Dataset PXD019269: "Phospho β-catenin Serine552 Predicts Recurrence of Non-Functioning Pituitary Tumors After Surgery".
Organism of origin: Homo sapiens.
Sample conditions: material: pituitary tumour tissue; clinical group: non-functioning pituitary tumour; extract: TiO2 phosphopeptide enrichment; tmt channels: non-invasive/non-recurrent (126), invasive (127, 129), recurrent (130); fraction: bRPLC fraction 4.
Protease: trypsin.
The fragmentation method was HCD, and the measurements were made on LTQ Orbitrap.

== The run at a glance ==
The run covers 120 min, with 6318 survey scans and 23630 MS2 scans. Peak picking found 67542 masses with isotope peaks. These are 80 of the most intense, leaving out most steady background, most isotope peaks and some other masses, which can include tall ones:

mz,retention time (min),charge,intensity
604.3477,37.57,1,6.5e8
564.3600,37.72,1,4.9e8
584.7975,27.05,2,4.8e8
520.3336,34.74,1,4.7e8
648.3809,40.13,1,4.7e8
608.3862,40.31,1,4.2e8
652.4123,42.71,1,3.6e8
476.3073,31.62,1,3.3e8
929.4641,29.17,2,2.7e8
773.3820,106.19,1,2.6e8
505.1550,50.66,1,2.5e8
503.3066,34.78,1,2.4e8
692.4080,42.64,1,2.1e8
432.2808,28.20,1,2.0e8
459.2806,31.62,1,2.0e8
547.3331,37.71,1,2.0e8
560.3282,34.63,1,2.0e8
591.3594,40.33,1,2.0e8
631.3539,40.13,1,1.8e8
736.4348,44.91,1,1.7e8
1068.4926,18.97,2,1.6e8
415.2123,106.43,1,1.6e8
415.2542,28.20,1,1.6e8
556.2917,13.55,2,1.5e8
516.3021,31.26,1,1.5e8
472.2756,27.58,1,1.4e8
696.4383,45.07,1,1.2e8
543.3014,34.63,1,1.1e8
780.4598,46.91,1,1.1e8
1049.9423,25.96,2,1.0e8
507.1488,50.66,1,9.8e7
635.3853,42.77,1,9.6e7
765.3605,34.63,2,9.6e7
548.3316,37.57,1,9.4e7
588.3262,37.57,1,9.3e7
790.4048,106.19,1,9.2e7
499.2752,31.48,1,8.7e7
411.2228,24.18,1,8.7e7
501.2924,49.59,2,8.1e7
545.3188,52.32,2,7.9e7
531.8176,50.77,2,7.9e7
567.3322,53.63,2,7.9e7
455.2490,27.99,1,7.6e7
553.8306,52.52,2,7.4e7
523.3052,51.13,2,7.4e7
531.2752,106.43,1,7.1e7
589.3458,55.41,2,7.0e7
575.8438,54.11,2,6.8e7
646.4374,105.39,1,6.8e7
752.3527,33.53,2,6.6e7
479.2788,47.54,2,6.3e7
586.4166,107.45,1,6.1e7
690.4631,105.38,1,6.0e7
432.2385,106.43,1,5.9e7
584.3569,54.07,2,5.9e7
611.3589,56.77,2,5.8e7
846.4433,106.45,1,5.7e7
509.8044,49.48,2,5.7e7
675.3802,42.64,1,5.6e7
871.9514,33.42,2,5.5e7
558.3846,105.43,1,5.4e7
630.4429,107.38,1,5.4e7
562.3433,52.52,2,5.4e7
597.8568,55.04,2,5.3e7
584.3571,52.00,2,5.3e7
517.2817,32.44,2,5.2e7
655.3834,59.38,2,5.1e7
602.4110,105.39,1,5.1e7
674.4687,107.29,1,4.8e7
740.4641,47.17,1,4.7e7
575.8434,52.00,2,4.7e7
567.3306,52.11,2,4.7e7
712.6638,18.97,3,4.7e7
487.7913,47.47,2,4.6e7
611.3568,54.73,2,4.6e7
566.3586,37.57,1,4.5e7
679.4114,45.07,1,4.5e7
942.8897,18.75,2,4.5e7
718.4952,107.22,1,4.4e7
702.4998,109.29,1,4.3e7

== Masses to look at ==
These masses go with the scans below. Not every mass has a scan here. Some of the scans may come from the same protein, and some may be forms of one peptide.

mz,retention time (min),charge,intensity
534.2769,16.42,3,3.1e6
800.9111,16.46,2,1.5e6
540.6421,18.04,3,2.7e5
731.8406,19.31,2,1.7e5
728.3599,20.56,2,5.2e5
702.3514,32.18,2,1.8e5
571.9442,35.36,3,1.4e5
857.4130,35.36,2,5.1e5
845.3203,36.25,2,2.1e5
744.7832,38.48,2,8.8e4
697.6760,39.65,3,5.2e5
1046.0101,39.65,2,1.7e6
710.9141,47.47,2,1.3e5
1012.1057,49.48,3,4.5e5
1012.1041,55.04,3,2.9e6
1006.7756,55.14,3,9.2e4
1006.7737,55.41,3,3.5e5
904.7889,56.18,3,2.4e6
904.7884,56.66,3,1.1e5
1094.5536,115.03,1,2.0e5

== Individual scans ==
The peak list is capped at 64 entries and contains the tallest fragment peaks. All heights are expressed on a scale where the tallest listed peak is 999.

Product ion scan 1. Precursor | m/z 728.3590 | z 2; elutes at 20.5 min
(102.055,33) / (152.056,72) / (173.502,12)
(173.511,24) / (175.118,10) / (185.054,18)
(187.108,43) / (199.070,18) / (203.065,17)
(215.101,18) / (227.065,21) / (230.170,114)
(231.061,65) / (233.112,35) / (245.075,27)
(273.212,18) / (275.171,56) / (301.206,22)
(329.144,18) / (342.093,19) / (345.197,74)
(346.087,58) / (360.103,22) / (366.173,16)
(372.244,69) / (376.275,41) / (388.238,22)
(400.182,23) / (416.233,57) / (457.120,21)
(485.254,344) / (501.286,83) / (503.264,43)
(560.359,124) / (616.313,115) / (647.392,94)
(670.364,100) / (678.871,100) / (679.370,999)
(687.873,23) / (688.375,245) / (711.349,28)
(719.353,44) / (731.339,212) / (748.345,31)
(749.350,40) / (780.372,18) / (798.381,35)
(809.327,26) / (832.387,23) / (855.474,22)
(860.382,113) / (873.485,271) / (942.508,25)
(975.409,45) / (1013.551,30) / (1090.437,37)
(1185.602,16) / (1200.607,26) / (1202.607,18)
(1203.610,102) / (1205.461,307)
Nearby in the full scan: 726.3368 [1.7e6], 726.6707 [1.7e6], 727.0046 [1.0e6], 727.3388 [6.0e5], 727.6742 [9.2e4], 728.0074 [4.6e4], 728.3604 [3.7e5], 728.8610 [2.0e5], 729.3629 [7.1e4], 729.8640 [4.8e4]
Best hit: [+229.1629]-DAS[+79.9663]PESPSK[+229.1629]
How sure: very high
Source protein: Neuroendocrine secretory protein 55 (GNAS, O95467)
Marked peaks: 376.28 is y1+ | 560.36 is y3+ | 647.39 is y4+ | 873.49 is y6+ | 345.20 is b1+ | 416.23 is b2+ | 809.33 is b5+ | 855.47 is y6-H2O+ | 942.51 is y7-H3PO4+ | 1013.55 is y8-H3PO4+ | 485.25 is b3-H3PO4+ | 711.35 is b5-H3PO4+ | 798.38 is b6-H3PO4+ | 975.41 is b7-H2O+ | 388.24 is a2+ | 679.37 is parent-H3PO4++ | 719.35 is parent-H2O++ | 102.06 is imm E | 230.17 is cleaved tag

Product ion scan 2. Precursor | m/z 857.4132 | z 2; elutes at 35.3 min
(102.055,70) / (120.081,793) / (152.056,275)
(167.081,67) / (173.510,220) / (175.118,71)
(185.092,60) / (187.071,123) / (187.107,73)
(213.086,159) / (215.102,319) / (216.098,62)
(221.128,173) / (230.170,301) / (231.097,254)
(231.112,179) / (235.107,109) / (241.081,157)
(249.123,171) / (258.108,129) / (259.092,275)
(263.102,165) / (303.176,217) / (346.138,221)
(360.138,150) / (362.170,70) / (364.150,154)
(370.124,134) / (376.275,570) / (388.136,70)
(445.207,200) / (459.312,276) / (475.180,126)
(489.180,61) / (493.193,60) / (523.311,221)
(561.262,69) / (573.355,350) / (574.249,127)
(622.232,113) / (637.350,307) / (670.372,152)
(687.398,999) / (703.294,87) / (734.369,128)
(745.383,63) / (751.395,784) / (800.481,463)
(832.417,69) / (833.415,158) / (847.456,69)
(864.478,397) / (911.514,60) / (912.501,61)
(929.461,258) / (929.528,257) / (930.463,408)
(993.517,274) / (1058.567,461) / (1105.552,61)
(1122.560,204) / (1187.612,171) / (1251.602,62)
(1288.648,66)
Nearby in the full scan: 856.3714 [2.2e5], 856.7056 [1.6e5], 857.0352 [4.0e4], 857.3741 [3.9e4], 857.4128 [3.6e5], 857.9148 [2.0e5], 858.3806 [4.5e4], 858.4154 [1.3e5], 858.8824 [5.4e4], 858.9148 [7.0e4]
Best hit: VDFTEEEINNM[+15.9949]K[+229.1629]
How sure: very high
Source protein: Ras GTPase-activating-like protein IQGAP1 (IQGAP1, P46940)
Marked peaks: 376.28 is y1+ | 523.31 is y2+ | 637.35 is y3+ | 751.40 is y4+ | 864.48 is y5+ | 993.52 is y6+ | 1122.56 is y7+ | 1251.60 is y8+ | 215.10 is b2+ | 362.17 is b3+ | 459.31 is y2-CH4SO+ | 573.36 is y3-CH4SO+ | 687.40 is y4-CH4SO+ | 734.37 is y4-NH3+ | 800.48 is y5-CH4SO+ | 847.46 is y5-NH3+ | 929.53 is y6-CH4SO+ | 1058.57 is y7-CH4SO+ | 1187.61 is y8-CH4SO+ | 1288.65 is y9-CH4SO+ | 445.21 is b4-H2O+ | 574.25 is b5-H2O+ | 703.29 is b6-H2O+ | 187.11 is a2+ | 346.14 is int DFT-H2O | 360.14 is int TEE | 364.15 is int DFT | 370.12 is int EEE-H2O | 388.14 is int EEE | 489.18 is int TEEE | 493.19 is int DFTE | 102.06 is imm E | 120.08 is imm F | 230.17 is cleaved tag

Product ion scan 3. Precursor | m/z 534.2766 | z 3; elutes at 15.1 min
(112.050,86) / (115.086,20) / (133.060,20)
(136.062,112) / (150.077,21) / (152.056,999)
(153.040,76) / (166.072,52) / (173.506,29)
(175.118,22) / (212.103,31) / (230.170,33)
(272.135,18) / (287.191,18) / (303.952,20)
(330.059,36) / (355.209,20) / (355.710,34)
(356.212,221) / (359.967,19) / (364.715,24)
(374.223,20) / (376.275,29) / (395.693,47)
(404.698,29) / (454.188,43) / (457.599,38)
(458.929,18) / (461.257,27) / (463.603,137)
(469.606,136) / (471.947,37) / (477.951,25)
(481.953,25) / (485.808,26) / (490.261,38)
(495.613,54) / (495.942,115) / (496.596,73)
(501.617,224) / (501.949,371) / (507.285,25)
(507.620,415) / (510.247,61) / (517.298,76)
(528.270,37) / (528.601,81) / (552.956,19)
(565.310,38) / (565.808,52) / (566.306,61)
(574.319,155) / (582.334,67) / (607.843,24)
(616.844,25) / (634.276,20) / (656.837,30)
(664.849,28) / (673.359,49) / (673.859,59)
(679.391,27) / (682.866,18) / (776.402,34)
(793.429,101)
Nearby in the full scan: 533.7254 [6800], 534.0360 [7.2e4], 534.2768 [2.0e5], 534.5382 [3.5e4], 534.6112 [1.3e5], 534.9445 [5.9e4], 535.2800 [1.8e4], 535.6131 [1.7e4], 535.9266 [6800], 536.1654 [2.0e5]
Best hit: [+229.1629]-GS[+79.9663]PTRPNPPVRN
How sure: very high
Source protein: Dihydropyrimidinase-related protein 3 (DPYSL3, Q14195)
Marked peaks: 133.06 is y1+ | 582.33 is y5+ | 793.43 is y7+ | 574.32 is y10++ | 287.19 is b1+ | 454.19 is b2+ | 404.70 is b5++ | 510.25 is b7++ | 656.84 is b10++ | 272.14 is y2-NH3+ | 565.31 is y5-NH3+ | 776.40 is y7-NH3+ | 565.81 is y10-NH3++ | 356.21 is b2-H3PO4+ | 634.28 is b4-H2O+ | 355.71 is b5-H3PO4++ | 395.69 is b5-H2O++ | 461.26 is b7-H3PO4++ | 607.84 is b10-H3PO4++ | 501.62 is parent-H3PO4+++ | 528.27 is parent-H2O+++ | 528.60 is parent-NH3+++ | 355.21 is int PTR | 566.31 is int PTRPN | 230.17 is cleaved tag | 501.95 is parent-H3PO4+++ M+1

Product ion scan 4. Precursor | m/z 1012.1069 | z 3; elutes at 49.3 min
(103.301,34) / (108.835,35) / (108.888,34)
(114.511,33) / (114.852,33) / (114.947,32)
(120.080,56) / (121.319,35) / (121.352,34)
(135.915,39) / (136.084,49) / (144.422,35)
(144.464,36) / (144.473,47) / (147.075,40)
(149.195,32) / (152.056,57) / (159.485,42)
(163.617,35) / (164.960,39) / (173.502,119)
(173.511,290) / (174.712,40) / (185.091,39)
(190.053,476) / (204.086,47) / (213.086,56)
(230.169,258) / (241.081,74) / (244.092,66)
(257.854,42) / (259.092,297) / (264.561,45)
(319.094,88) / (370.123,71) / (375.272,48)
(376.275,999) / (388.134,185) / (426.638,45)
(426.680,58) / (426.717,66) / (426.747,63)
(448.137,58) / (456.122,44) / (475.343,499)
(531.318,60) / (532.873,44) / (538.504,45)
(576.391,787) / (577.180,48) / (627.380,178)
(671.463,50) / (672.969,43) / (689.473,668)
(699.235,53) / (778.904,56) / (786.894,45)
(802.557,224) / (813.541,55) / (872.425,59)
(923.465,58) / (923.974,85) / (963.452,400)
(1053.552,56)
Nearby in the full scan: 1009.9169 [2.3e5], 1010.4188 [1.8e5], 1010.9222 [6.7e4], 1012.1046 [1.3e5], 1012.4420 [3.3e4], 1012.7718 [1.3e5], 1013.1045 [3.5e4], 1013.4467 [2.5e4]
Best hit: [+42.0106]-M[+15.9949]EEEGGS[+79.9663]SGGAAGTSADGGDGGEQLLTVK[+229.1629]
How sure: very low
Lower-ranked matches: [+42.0106]-M[+15.9949]EEEGGSS[+79.9663]GGAAGTSADGGDGGEQLLTVK[+229.1629] (very low); [+42.0106]-M[+15.9949]EEEGGSSGGAAGTS[+79.9663]ADGGDGGEQLLTVK[+229.1629] (very low); [+42.0106]-M[+15.9949]EEEGGSSGGAAGT[+79.9663]SADGGDGGEQLLTVK[+229.1629] (very low)
Source protein: Ribosomal protein S6 kinase alpha-5 (RPS6KA5, O75582)
Marked peaks under the best match: 376.28 is y1+ | 475.34 is y2+ | 576.39 is y3+ | 689.47 is y4+ | 802.56 is y5+ | 190.05 is b1+ | 319.09 is b2+ | 448.14 is b3+ | 577.18 is b4+ | 671.46 is y4-H2O+ | 241.08 is int EE-H2O | 244.09 is int EGG | 259.09 is int EE | 370.12 is int EEE-H2O | 388.13 is int EEE | 230.17 is cleaved tag

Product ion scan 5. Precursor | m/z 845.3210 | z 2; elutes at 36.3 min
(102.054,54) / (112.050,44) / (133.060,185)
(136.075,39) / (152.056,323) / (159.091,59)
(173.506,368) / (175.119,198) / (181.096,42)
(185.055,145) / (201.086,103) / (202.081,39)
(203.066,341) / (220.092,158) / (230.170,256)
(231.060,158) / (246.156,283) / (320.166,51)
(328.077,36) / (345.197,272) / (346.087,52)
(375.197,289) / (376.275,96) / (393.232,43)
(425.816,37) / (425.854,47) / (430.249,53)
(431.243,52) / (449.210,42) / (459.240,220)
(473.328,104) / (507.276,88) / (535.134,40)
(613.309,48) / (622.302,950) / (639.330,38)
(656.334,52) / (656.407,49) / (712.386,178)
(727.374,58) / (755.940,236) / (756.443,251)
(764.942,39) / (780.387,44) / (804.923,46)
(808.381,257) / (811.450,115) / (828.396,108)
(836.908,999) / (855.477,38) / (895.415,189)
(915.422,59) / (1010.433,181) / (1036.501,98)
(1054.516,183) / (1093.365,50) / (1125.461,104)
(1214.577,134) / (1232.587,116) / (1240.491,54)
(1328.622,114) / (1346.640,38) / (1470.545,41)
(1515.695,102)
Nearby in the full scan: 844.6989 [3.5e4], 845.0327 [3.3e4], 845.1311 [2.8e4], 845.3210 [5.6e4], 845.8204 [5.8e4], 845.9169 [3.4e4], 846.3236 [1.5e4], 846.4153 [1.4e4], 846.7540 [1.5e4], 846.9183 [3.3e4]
Best hit: [+229.1629]-YNDWSDDDDDSN
How sure: very high
Source protein: Armadillo repeat-containing X-linked protein 3 (ARMCX3, Q9UH62)
Marked peaks: 133.06 is y1+ | 220.09 is y2+ | 393.23 is b1+ | 507.28 is b2+ | 622.30 is b3+ | 808.38 is b4+ | 895.42 is b5+ | 1010.43 is b6+ | 1125.46 is b7+ | 1240.49 is b8+ | 1470.55 is b10+ | 202.08 is y2-H2O+ | 203.07 is y2-NH3+ | 780.39 is a4+ | 346.09 is int DDD | 136.08 is imm Y | 159.09 is imm W | 230.17 is cleaved tag

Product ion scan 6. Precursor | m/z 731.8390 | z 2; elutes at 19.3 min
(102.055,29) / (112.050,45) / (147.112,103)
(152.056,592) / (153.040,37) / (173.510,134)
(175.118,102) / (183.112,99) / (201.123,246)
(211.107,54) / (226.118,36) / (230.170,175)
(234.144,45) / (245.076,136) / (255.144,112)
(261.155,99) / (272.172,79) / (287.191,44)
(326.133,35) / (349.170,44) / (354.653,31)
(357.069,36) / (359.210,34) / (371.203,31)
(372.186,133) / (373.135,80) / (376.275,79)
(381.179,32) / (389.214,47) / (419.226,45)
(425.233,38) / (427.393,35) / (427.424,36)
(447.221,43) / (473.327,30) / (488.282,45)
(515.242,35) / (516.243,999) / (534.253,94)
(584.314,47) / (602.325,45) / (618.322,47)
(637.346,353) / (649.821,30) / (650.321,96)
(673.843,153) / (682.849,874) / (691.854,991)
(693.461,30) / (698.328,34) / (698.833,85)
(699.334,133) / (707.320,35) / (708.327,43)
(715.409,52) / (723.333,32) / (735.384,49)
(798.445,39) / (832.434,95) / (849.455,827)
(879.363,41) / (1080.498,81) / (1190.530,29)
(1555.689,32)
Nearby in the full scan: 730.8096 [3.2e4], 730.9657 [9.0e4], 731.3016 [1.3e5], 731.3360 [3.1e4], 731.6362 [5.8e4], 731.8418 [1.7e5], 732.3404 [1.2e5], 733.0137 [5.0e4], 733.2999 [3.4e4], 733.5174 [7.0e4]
Best hit: [+229.1629]-GC[+57.0215]S[+79.9663]PPAPAGSPR
How sure: very high
Source protein: Protein FAM117A (FAM117A, Q9C073)
Marked peaks: 175.12 is y1+ | 272.17 is y2+ | 584.31 is y6+ | 849.46 is y9+ | 425.23 is y9++ | 287.19 is b1+ | 447.22 is b2+ | 879.36 is b6+ | 255.14 is y2-NH3+ | 637.35 is y7-H2O+ | 735.38 is y8-NH3+ | 832.43 is y9-NH3+ | 516.24 is b3-H3PO4+ | 419.23 is a2+ | 682.85 is parent-H3PO4++ | 723.33 is parent-NH3++ | 226.12 is int PAG | 230.17 is cleaved tag

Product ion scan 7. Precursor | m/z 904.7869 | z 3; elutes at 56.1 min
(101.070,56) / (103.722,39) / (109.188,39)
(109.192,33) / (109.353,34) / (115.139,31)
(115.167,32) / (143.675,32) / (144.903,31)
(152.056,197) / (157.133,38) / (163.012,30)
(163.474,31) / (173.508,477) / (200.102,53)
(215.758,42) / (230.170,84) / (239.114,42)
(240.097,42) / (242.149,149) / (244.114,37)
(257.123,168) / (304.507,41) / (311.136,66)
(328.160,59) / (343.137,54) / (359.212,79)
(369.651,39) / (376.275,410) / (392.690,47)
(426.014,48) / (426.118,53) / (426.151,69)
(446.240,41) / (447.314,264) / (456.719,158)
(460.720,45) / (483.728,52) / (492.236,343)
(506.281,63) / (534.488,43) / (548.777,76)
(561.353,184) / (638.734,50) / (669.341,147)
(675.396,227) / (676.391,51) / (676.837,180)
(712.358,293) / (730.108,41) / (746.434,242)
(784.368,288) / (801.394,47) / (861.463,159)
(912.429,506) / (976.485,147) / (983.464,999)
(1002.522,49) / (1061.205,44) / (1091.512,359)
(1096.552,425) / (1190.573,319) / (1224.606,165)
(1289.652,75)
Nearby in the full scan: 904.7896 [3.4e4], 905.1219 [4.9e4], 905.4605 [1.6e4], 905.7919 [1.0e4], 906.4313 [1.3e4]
Best hit: [+229.1629]-Q[+0.9840]FYDQALQQAVVDDDANNAK[+229.1629]
How sure: very high
Source protein: CD81 antigen (CD81, P60033)
Marked peaks: 376.28 is y1+ | 447.31 is y2+ | 561.35 is y3+ | 675.40 is y4+ | 746.43 is y5+ | 861.46 is y6+ | 976.49 is y7+ | 1091.51 is y8+ | 1190.57 is y9+ | 1289.65 is y10+ | 359.21 is b1+ | 506.28 is b2+ | 669.34 is b3+ | 784.37 is b4+ | 912.43 is b5+ | 983.46 is b6+ | 1096.55 is b7+ | 1224.61 is b8+ | 200.10 is int QA | 242.15 is int LQ | 257.12 is int QQ | 311.14 is int FY | 328.16 is int QQA | 101.07 is imm Q | 230.17 is cleaved tag

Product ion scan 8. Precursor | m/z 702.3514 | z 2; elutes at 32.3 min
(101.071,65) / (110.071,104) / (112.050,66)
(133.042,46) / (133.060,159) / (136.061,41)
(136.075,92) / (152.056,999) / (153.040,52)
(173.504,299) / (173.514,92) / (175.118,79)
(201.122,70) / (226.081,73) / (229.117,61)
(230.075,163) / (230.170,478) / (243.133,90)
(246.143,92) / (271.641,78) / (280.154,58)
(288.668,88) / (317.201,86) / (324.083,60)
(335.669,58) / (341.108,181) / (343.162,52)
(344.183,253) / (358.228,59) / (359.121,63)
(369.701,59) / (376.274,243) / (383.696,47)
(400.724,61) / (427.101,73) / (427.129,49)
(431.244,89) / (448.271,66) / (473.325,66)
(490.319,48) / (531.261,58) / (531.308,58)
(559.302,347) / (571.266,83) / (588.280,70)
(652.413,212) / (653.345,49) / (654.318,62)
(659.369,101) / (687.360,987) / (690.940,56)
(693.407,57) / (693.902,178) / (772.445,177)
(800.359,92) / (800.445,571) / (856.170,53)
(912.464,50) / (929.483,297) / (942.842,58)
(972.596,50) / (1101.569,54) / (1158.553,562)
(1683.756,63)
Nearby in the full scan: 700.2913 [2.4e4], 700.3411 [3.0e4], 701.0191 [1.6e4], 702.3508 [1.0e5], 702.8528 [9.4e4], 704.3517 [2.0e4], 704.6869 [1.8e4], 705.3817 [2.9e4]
Best hit: [+229.1629]-SNQQLENDLN
How sure: very high
Source protein: Ras GTPase-activating-like protein IQGAP1 (IQGAP1, P46940)
Marked peaks: 133.06 is y1+ | 246.14 is y2+ | 317.20 is b1+ | 431.24 is b2+ | 559.30 is b3+ | 687.36 is b4+ | 800.45 is b5+ | 929.48 is b6+ | 1158.55 is b8+ | 229.12 is y2-NH3+ | 343.16 is y3-H2O+ | 912.46 is b6-NH3+ | 531.31 is a3+ | 659.37 is a4+ | 772.45 is a5+ | 341.11 is int END-H2O | 359.12 is int END | 101.07 is imm Q | 230.17 is cleaved tag

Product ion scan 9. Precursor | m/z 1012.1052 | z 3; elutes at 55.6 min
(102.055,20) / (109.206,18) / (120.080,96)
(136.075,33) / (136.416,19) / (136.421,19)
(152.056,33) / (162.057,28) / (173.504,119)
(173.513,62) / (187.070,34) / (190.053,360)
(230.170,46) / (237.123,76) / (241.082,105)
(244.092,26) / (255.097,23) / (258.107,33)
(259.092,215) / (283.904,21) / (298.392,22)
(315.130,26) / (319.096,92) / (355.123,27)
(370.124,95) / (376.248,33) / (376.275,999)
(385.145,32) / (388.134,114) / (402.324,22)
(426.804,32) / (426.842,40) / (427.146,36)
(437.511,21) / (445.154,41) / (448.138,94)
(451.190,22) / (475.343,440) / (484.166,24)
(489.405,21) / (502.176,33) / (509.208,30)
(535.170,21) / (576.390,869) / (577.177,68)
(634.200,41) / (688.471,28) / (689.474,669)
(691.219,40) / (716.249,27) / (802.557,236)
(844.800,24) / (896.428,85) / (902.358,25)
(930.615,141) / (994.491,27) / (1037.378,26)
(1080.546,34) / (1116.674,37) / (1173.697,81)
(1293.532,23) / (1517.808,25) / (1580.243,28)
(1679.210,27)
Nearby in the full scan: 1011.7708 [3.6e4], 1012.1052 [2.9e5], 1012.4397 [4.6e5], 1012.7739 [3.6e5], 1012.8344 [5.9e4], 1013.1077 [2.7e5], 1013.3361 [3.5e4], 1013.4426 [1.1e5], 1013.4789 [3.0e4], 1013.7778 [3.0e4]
Best hit: [+42.0106]-M[+15.9949]EEEGGS[+79.9663]SGGAAGTSADGGDGGEQLLTVK[+229.1629]
How sure: very low
Lower-ranked matches: [+42.0106]-M[+15.9949]EEEGGSS[+79.9663]GGAAGTSADGGDGGEQLLTVK[+229.1629] (very low); [+42.0106]-M[+15.9949]EEEGGSSGGAAGTS[+79.9663]ADGGDGGEQLLTVK[+229.1629] (very low); [+42.0106]-M[+15.9949]EEEGGSSGGAAGT[+79.9663]SADGGDGGEQLLTVK[+229.1629] (very low)
Source protein: Ribosomal protein S6 kinase alpha-5 (RPS6KA5, O75582)
Marked peaks under the best match: 376.28 is y1+ | 475.34 is y2+ | 576.39 is y3+ | 689.47 is y4+ | 802.56 is y5+ | 930.62 is y6+ | 1116.67 is y8+ | 1173.70 is y9+ | 1517.81 is y13+ | 190.05 is b1+ | 319.10 is b2+ | 448.14 is b3+ | 577.18 is b4+ | 634.20 is b5+ | 691.22 is b6+ | 255.10 is b2-CH4SO+ | 162.06 is a1+ | 187.07 is int EG | 241.08 is int EE-H2O | 244.09 is int EGG | 258.11 is int EQ | 259.09 is int EE | 315.13 is int GEQ | 370.12 is int EEE-H2O | 388.13 is int EEE | 445.15 is int EEEG | 102.06 is imm E | 230.17 is cleaved tag

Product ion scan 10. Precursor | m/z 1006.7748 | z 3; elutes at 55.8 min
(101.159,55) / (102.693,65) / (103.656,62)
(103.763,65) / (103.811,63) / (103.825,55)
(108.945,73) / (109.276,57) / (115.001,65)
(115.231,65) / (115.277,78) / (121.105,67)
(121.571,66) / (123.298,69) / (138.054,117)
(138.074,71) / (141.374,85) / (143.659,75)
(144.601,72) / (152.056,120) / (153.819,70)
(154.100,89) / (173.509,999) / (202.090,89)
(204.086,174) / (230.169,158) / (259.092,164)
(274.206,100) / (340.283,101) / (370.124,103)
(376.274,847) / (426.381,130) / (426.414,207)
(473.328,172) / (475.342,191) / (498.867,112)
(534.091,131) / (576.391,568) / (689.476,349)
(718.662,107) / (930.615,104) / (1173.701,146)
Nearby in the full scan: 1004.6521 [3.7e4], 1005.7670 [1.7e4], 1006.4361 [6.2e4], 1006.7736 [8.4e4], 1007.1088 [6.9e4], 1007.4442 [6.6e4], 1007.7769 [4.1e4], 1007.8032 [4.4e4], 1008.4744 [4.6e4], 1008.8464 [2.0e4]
Best hit: [+42.0106]-MEEEGGS[+79.9663]SGGAAGTSADGGDGGEQLLTVK[+229.1629]
How sure: very low
Lower-ranked matches: [+42.0106]-MEEEGGSS[+79.9663]GGAAGTSADGGDGGEQLLTVK[+229.1629] (very low); [+42.0106]-MEEEGGSSGGAAGTS[+79.9663]ADGGDGGEQLLTVK[+229.1629] (very low); [+42.0106]-MEEEGGSSGGAAGT[+79.9663]SADGGDGGEQLLTVK[+229.1629] (very low)
Source protein: Ribosomal protein S6 kinase alpha-5 (RPS6KA5, O75582), if the peptide is right
Marked peaks under the best match: 376.27 is y1+ | 475.34 is y2+ | 576.39 is y3+ | 689.48 is y4+ | 930.62 is y6+ | 1173.70 is y9+ | 230.17 is cleaved tag

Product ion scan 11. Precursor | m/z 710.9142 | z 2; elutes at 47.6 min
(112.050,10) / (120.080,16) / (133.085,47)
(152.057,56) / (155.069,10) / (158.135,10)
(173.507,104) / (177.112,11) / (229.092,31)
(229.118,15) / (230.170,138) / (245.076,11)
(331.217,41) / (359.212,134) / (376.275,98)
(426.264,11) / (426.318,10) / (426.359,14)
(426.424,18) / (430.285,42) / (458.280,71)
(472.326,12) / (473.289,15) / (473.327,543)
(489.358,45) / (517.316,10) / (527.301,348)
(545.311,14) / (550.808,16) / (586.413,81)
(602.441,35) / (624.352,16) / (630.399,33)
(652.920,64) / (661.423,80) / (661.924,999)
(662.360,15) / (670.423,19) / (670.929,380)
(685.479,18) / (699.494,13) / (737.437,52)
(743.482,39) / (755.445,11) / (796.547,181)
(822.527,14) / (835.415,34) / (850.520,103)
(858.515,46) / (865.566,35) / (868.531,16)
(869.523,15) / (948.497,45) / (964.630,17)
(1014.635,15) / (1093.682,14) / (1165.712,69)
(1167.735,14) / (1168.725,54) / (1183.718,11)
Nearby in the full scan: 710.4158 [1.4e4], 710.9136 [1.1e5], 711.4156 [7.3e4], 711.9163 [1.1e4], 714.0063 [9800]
Best hit: [+229.1629]-EVS[+79.9663]PLLPK[+229.1629]
How sure: very high
Source protein: Zinc finger homeobox protein 3 (ZFHX3, Q15911)
Marked peaks: 376.28 is y1+ | 473.33 is y2+ | 586.41 is y3+ | 699.49 is y4+ | 796.55 is y5+ | 359.21 is b1+ | 458.28 is b2+ | 835.42 is b5+ | 948.50 is b6+ | 865.57 is y6-H3PO4+ | 964.63 is y7-H3PO4+ | 527.30 is b3-H3PO4+ | 624.35 is b4-H3PO4+ | 737.44 is b5-H3PO4+ | 850.52 is b6-H3PO4+ | 331.22 is a1+ | 430.29 is a2+ | 661.92 is parent-H3PO4++ | 230.17 is cleaved tag

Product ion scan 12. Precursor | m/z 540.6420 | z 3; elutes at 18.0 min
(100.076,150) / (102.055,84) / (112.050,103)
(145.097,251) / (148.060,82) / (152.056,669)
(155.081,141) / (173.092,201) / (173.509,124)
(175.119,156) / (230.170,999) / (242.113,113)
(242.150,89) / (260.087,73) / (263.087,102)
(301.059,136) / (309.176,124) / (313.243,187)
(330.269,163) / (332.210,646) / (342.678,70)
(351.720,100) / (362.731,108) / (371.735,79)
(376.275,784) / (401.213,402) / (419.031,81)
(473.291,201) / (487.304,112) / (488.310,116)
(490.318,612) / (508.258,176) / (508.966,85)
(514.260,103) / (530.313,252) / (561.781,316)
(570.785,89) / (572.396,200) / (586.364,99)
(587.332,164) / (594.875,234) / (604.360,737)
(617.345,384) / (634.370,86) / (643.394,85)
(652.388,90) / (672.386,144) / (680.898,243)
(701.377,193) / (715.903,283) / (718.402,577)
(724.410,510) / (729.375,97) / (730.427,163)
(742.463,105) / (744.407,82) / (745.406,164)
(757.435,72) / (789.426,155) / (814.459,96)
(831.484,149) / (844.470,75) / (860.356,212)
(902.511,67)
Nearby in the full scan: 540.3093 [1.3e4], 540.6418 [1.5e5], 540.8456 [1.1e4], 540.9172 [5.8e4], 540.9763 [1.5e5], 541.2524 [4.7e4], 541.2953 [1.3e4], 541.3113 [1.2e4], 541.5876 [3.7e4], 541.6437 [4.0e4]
Best hit: ATSGDK[+229.1629]LNNNK[+229.1629]
How sure: very high
Source protein: Disintegrin and metalloproteinase domain-containing protein 10 (ADAM10, O14672)
Marked peaks: 376.28 is y1+ | 490.32 is y2+ | 604.36 is y3+ | 718.40 is y4+ | 831.48 is y5+ | 594.88 is y6++ | 652.39 is y7++ | 680.90 is y8++ | 724.41 is y9++ | 173.09 is b2+ | 789.43 is b6+ | 902.51 is b7+ | 473.29 is y2-NH3+ | 587.33 is y3-NH3+ | 701.38 is y4-NH3+ | 814.46 is y5-NH3+ | 586.36 is y6-NH3++ | 672.39 is y8-NH3++ | 715.90 is y9-NH3++ | 155.08 is b2-H2O+ | 242.11 is b3-H2O+ | 145.10 is a2+ | 260.09 is int SGD | 530.31 is int GDK[+229.1629] | 617.35 is int SGDK[+229.1629] | 643.39 is int GDK[+229.1629]L | 230.17 is cleaved tag

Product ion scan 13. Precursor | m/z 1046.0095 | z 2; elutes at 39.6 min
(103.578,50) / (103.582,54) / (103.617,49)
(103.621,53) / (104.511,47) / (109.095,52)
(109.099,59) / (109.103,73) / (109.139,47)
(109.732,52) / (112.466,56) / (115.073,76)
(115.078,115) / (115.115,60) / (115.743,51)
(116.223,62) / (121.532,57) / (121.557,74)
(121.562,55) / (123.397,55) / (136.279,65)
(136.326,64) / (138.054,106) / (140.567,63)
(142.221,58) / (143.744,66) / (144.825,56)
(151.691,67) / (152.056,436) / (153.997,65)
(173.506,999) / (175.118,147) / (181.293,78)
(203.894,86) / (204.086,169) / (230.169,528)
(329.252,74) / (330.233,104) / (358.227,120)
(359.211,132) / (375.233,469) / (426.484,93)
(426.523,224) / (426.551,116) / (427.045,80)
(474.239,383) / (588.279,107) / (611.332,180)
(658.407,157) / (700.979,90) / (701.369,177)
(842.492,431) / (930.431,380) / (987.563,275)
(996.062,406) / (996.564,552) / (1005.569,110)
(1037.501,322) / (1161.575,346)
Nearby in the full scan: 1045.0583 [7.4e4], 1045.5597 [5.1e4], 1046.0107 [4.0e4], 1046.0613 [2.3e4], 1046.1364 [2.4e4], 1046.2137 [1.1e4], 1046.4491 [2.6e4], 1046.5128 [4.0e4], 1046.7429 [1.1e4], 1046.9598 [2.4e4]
Best hit: [+229.1629]-EDNLNDSSQQLQDSLR
How sure: high
Source protein: ELKS/Rab6-interacting/CAST family member 1 (ERC1, Q8IUD2)
Marked peaks: 175.12 is y1+ | 375.23 is y3+ | 1161.58 is y10+ | 359.21 is b1+ | 474.24 is b2+ | 588.28 is b3+ | 701.37 is b4+ | 930.43 is b6+ | 1037.50 is parent-NH3++ | 230.17 is cleaved tag

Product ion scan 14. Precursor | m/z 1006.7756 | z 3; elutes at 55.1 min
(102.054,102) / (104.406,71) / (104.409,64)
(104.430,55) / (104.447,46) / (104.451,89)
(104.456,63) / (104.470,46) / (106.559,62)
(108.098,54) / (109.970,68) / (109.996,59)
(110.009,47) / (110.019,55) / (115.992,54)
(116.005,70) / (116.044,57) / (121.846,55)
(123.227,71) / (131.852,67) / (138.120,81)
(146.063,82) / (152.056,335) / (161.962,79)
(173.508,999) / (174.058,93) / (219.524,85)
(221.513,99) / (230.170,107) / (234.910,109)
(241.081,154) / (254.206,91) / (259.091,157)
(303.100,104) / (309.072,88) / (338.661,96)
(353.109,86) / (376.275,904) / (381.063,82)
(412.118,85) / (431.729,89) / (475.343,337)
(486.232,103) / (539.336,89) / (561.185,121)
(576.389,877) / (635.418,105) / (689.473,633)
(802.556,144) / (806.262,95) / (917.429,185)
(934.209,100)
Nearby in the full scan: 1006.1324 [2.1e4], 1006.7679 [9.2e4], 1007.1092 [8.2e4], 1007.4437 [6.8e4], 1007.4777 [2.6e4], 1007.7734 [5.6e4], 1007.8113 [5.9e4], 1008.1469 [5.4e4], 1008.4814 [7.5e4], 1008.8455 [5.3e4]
Best hit: [+42.0106]-MEEEGGS[+79.9663]SGGAAGTSADGGDGGEQLLTVK[+229.1629]
How sure: very low
Lower-ranked matches: [+42.0106]-MEEEGGSS[+79.9663]GGAAGTSADGGDGGEQLLTVK[+229.1629] (very low); [+42.0106]-MEEEGGSSGGAAGTS[+79.9663]ADGGDGGEQLLTVK[+229.1629] (very low); [+42.0106]-MEEEGGSSGGAAGT[+79.9663]SADGGDGGEQLLTVK[+229.1629] (very low)
Source protein: Ribosomal protein S6 kinase alpha-5 (RPS6KA5, O75582)
Marked peaks under the best match: 376.28 is y1+ | 475.34 is y2+ | 576.39 is y3+ | 689.47 is y4+ | 802.56 is y5+ | 174.06 is b1+ | 303.10 is b2+ | 561.19 is b4+ | 146.06 is a1+ | 241.08 is int EE-H2O | 259.09 is int EE | 102.05 is imm E | 230.17 is cleaved tag

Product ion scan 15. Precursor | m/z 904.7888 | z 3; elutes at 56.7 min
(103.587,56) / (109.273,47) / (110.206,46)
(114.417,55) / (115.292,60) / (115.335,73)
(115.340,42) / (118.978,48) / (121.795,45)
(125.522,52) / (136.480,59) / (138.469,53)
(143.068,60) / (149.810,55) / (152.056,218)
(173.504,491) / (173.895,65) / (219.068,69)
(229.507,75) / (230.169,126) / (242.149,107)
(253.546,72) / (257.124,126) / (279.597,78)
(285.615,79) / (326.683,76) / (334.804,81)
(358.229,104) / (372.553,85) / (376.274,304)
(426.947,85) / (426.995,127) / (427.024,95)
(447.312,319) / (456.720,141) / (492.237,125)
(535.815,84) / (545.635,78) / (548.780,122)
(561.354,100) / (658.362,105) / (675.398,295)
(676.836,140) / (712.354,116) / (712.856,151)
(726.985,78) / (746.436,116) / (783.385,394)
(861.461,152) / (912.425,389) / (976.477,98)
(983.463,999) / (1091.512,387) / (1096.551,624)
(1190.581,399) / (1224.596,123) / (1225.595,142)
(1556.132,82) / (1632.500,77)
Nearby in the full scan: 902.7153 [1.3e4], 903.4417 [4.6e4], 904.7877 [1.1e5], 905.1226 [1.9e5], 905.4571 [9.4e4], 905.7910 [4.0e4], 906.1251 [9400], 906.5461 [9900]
Same precursor as scan 7. A modification may sit on another residue here, which would move the fragments between the two sites. Recurring here: that scan's y1+, y2+, y3+, y4+, y5+, y6+, y8+ and y9+.
Best hit: [+229.1629]-QFYDQ[+0.9840]ALQQAVVDDDANNAK[+229.1629]
How sure: very high
Source protein: CD81 antigen (CD81, P60033)
Marked peaks: 376.27 is y1+ | 447.31 is y2+ | 561.35 is y3+ | 675.40 is y4+ | 746.44 is y5+ | 861.46 is y6+ | 1091.51 is y8+ | 1190.58 is y9+ | 358.23 is b1+ | 783.39 is b4+ | 912.43 is b5+ | 983.46 is b6+ | 1096.55 is b7+ | 1224.60 is b8+ | 242.15 is int LQ | 257.12 is int QQ | 230.17 is cleaved tag | 1225.60 is b8+ M+1

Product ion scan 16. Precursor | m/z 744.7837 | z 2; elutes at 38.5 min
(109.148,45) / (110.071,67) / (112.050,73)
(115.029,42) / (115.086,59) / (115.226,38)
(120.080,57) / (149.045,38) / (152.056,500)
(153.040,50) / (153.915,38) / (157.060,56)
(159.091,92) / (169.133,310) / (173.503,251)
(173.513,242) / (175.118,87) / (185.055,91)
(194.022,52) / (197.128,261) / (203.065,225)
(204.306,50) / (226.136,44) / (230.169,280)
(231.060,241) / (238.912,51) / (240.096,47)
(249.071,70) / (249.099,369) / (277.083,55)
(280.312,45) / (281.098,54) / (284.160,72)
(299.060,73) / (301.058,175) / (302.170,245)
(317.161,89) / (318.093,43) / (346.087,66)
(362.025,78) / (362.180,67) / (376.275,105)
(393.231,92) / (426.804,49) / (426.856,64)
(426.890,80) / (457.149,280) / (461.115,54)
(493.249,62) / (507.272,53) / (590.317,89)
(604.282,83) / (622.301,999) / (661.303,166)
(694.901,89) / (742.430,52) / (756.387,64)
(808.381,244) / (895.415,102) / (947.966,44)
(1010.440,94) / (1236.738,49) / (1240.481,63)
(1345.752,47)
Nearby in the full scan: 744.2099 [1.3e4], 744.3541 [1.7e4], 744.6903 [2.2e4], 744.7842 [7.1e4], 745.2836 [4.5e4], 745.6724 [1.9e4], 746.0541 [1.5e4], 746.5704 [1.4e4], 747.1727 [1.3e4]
Against scan 5, this peptide measures about 201.07 Da lighter. The peaks in common include scan 5's b1+, b2+, b3+, b4+, b5+, b6+ and b8+.
Best hit: [+229.1629]-YNDWSDDDDD
How sure: very high
Source protein: Armadillo repeat-containing X-linked protein 3 (ARMCX3, Q9UH62)
Marked peaks: 249.07 is y2+ | 393.23 is b1+ | 507.27 is b2+ | 622.30 is b3+ | 808.38 is b4+ | 895.42 is b5+ | 1010.44 is b6+ | 1240.48 is b8+ | 231.06 is y2-H2O+ | 346.09 is y3-H2O+ | 461.12 is y4-H2O+ | 604.28 is b3-H2O+ | 318.09 is int SDD | 159.09 is imm W | 230.17 is cleaved tag

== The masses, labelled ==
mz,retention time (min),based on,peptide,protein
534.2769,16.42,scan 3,[+229.1629]-GS[+79.9663]PTRPNPPVRN,DPYSL3
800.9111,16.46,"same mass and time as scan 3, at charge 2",[+229.1629]-GS[+79.9663]PTRPNPPVRN,DPYSL3
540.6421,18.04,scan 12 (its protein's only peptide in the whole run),ATSGDK[+229.1629]LNNNK[+229.1629],ADAM10 (rests on one peptide)
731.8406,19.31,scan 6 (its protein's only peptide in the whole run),[+229.1629]-GC[+57.0215]S[+79.9663]PPAPAGSPR,FAM117A (rests on one peptide)
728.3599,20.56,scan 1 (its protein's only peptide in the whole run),[+229.1629]-DAS[+79.9663]PESPSK[+229.1629],GNAS (rests on one peptide)
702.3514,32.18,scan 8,[+229.1629]-SNQQLENDLN,IQGAP1
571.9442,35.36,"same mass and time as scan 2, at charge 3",VDFTEEEINNM[+15.9949]K[+229.1629],IQGAP1
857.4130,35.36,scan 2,VDFTEEEINNM[+15.9949]K[+229.1629],IQGAP1
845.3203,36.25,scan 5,[+229.1629]-YNDWSDDDDDSN,ARMCX3
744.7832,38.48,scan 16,[+229.1629]-YNDWSDDDDD,ARMCX3
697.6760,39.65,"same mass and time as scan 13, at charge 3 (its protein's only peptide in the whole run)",[+229.1629]-EDNLNDSSQQLQDSLR,ERC1 (rests on one peptide)
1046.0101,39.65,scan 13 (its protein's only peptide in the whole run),[+229.1629]-EDNLNDSSQQLQDSLR,ERC1 (rests on one peptide)
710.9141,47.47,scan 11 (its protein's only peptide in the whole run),[+229.1629]-EVS[+79.9663]PLLPK[+229.1629],ZFHX3 (rests on one peptide)
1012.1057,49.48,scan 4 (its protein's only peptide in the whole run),[+42.0106]-M[+15.9949]EEEGGS[+79.9663]SGGAAGTSADGGDGGEQLLTVK[+229.1629] (site uncertain),RPS6KA5 (rests on one peptide)
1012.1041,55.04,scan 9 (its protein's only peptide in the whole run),[+42.0106]-M[+15.9949]EEEGGS[+79.9663]SGGAAGTSADGGDGGEQLLTVK[+229.1629] (site uncertain),RPS6KA5 (rests on one peptide)
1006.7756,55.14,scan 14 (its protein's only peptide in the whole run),[+42.0106]-MEEEGGS[+79.9663]SGGAAGTSADGGDGGEQLLTVK[+229.1629] (site uncertain),RPS6KA5 (rests on one peptide)
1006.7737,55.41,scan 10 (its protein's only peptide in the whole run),[+42.0106]-MEEEGGS[+79.9663]SGGAAGTSADGGDGGEQLLTVK[+229.1629] (only a guess),"RPS6KA5, if the peptide is right (rests on one peptide)"
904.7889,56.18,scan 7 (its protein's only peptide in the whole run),[+229.1629]-Q[+0.9840]FYDQALQQAVVDDDANNAK[+229.1629],CD81 (rests on one peptide)
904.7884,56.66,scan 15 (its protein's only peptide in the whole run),[+229.1629]-QFYDQ[+0.9840]ALQQAVVDDDANNAK[+229.1629],CD81 (rests on one peptide)
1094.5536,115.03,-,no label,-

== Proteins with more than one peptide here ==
- Scans 2 and 8: 2 peptides of Ras GTPase-activating-like protein IQGAP1 (IQGAP1, P46940). These scans cover residues 175-186 and 902-911 of its 1657 residues.
- Scans 5 and 16: 2 peptides of Armadillo repeat-containing X-linked protein 3 (ARMCX3, Q9UH62). These scans cover residues 57-68 of its 379 residues.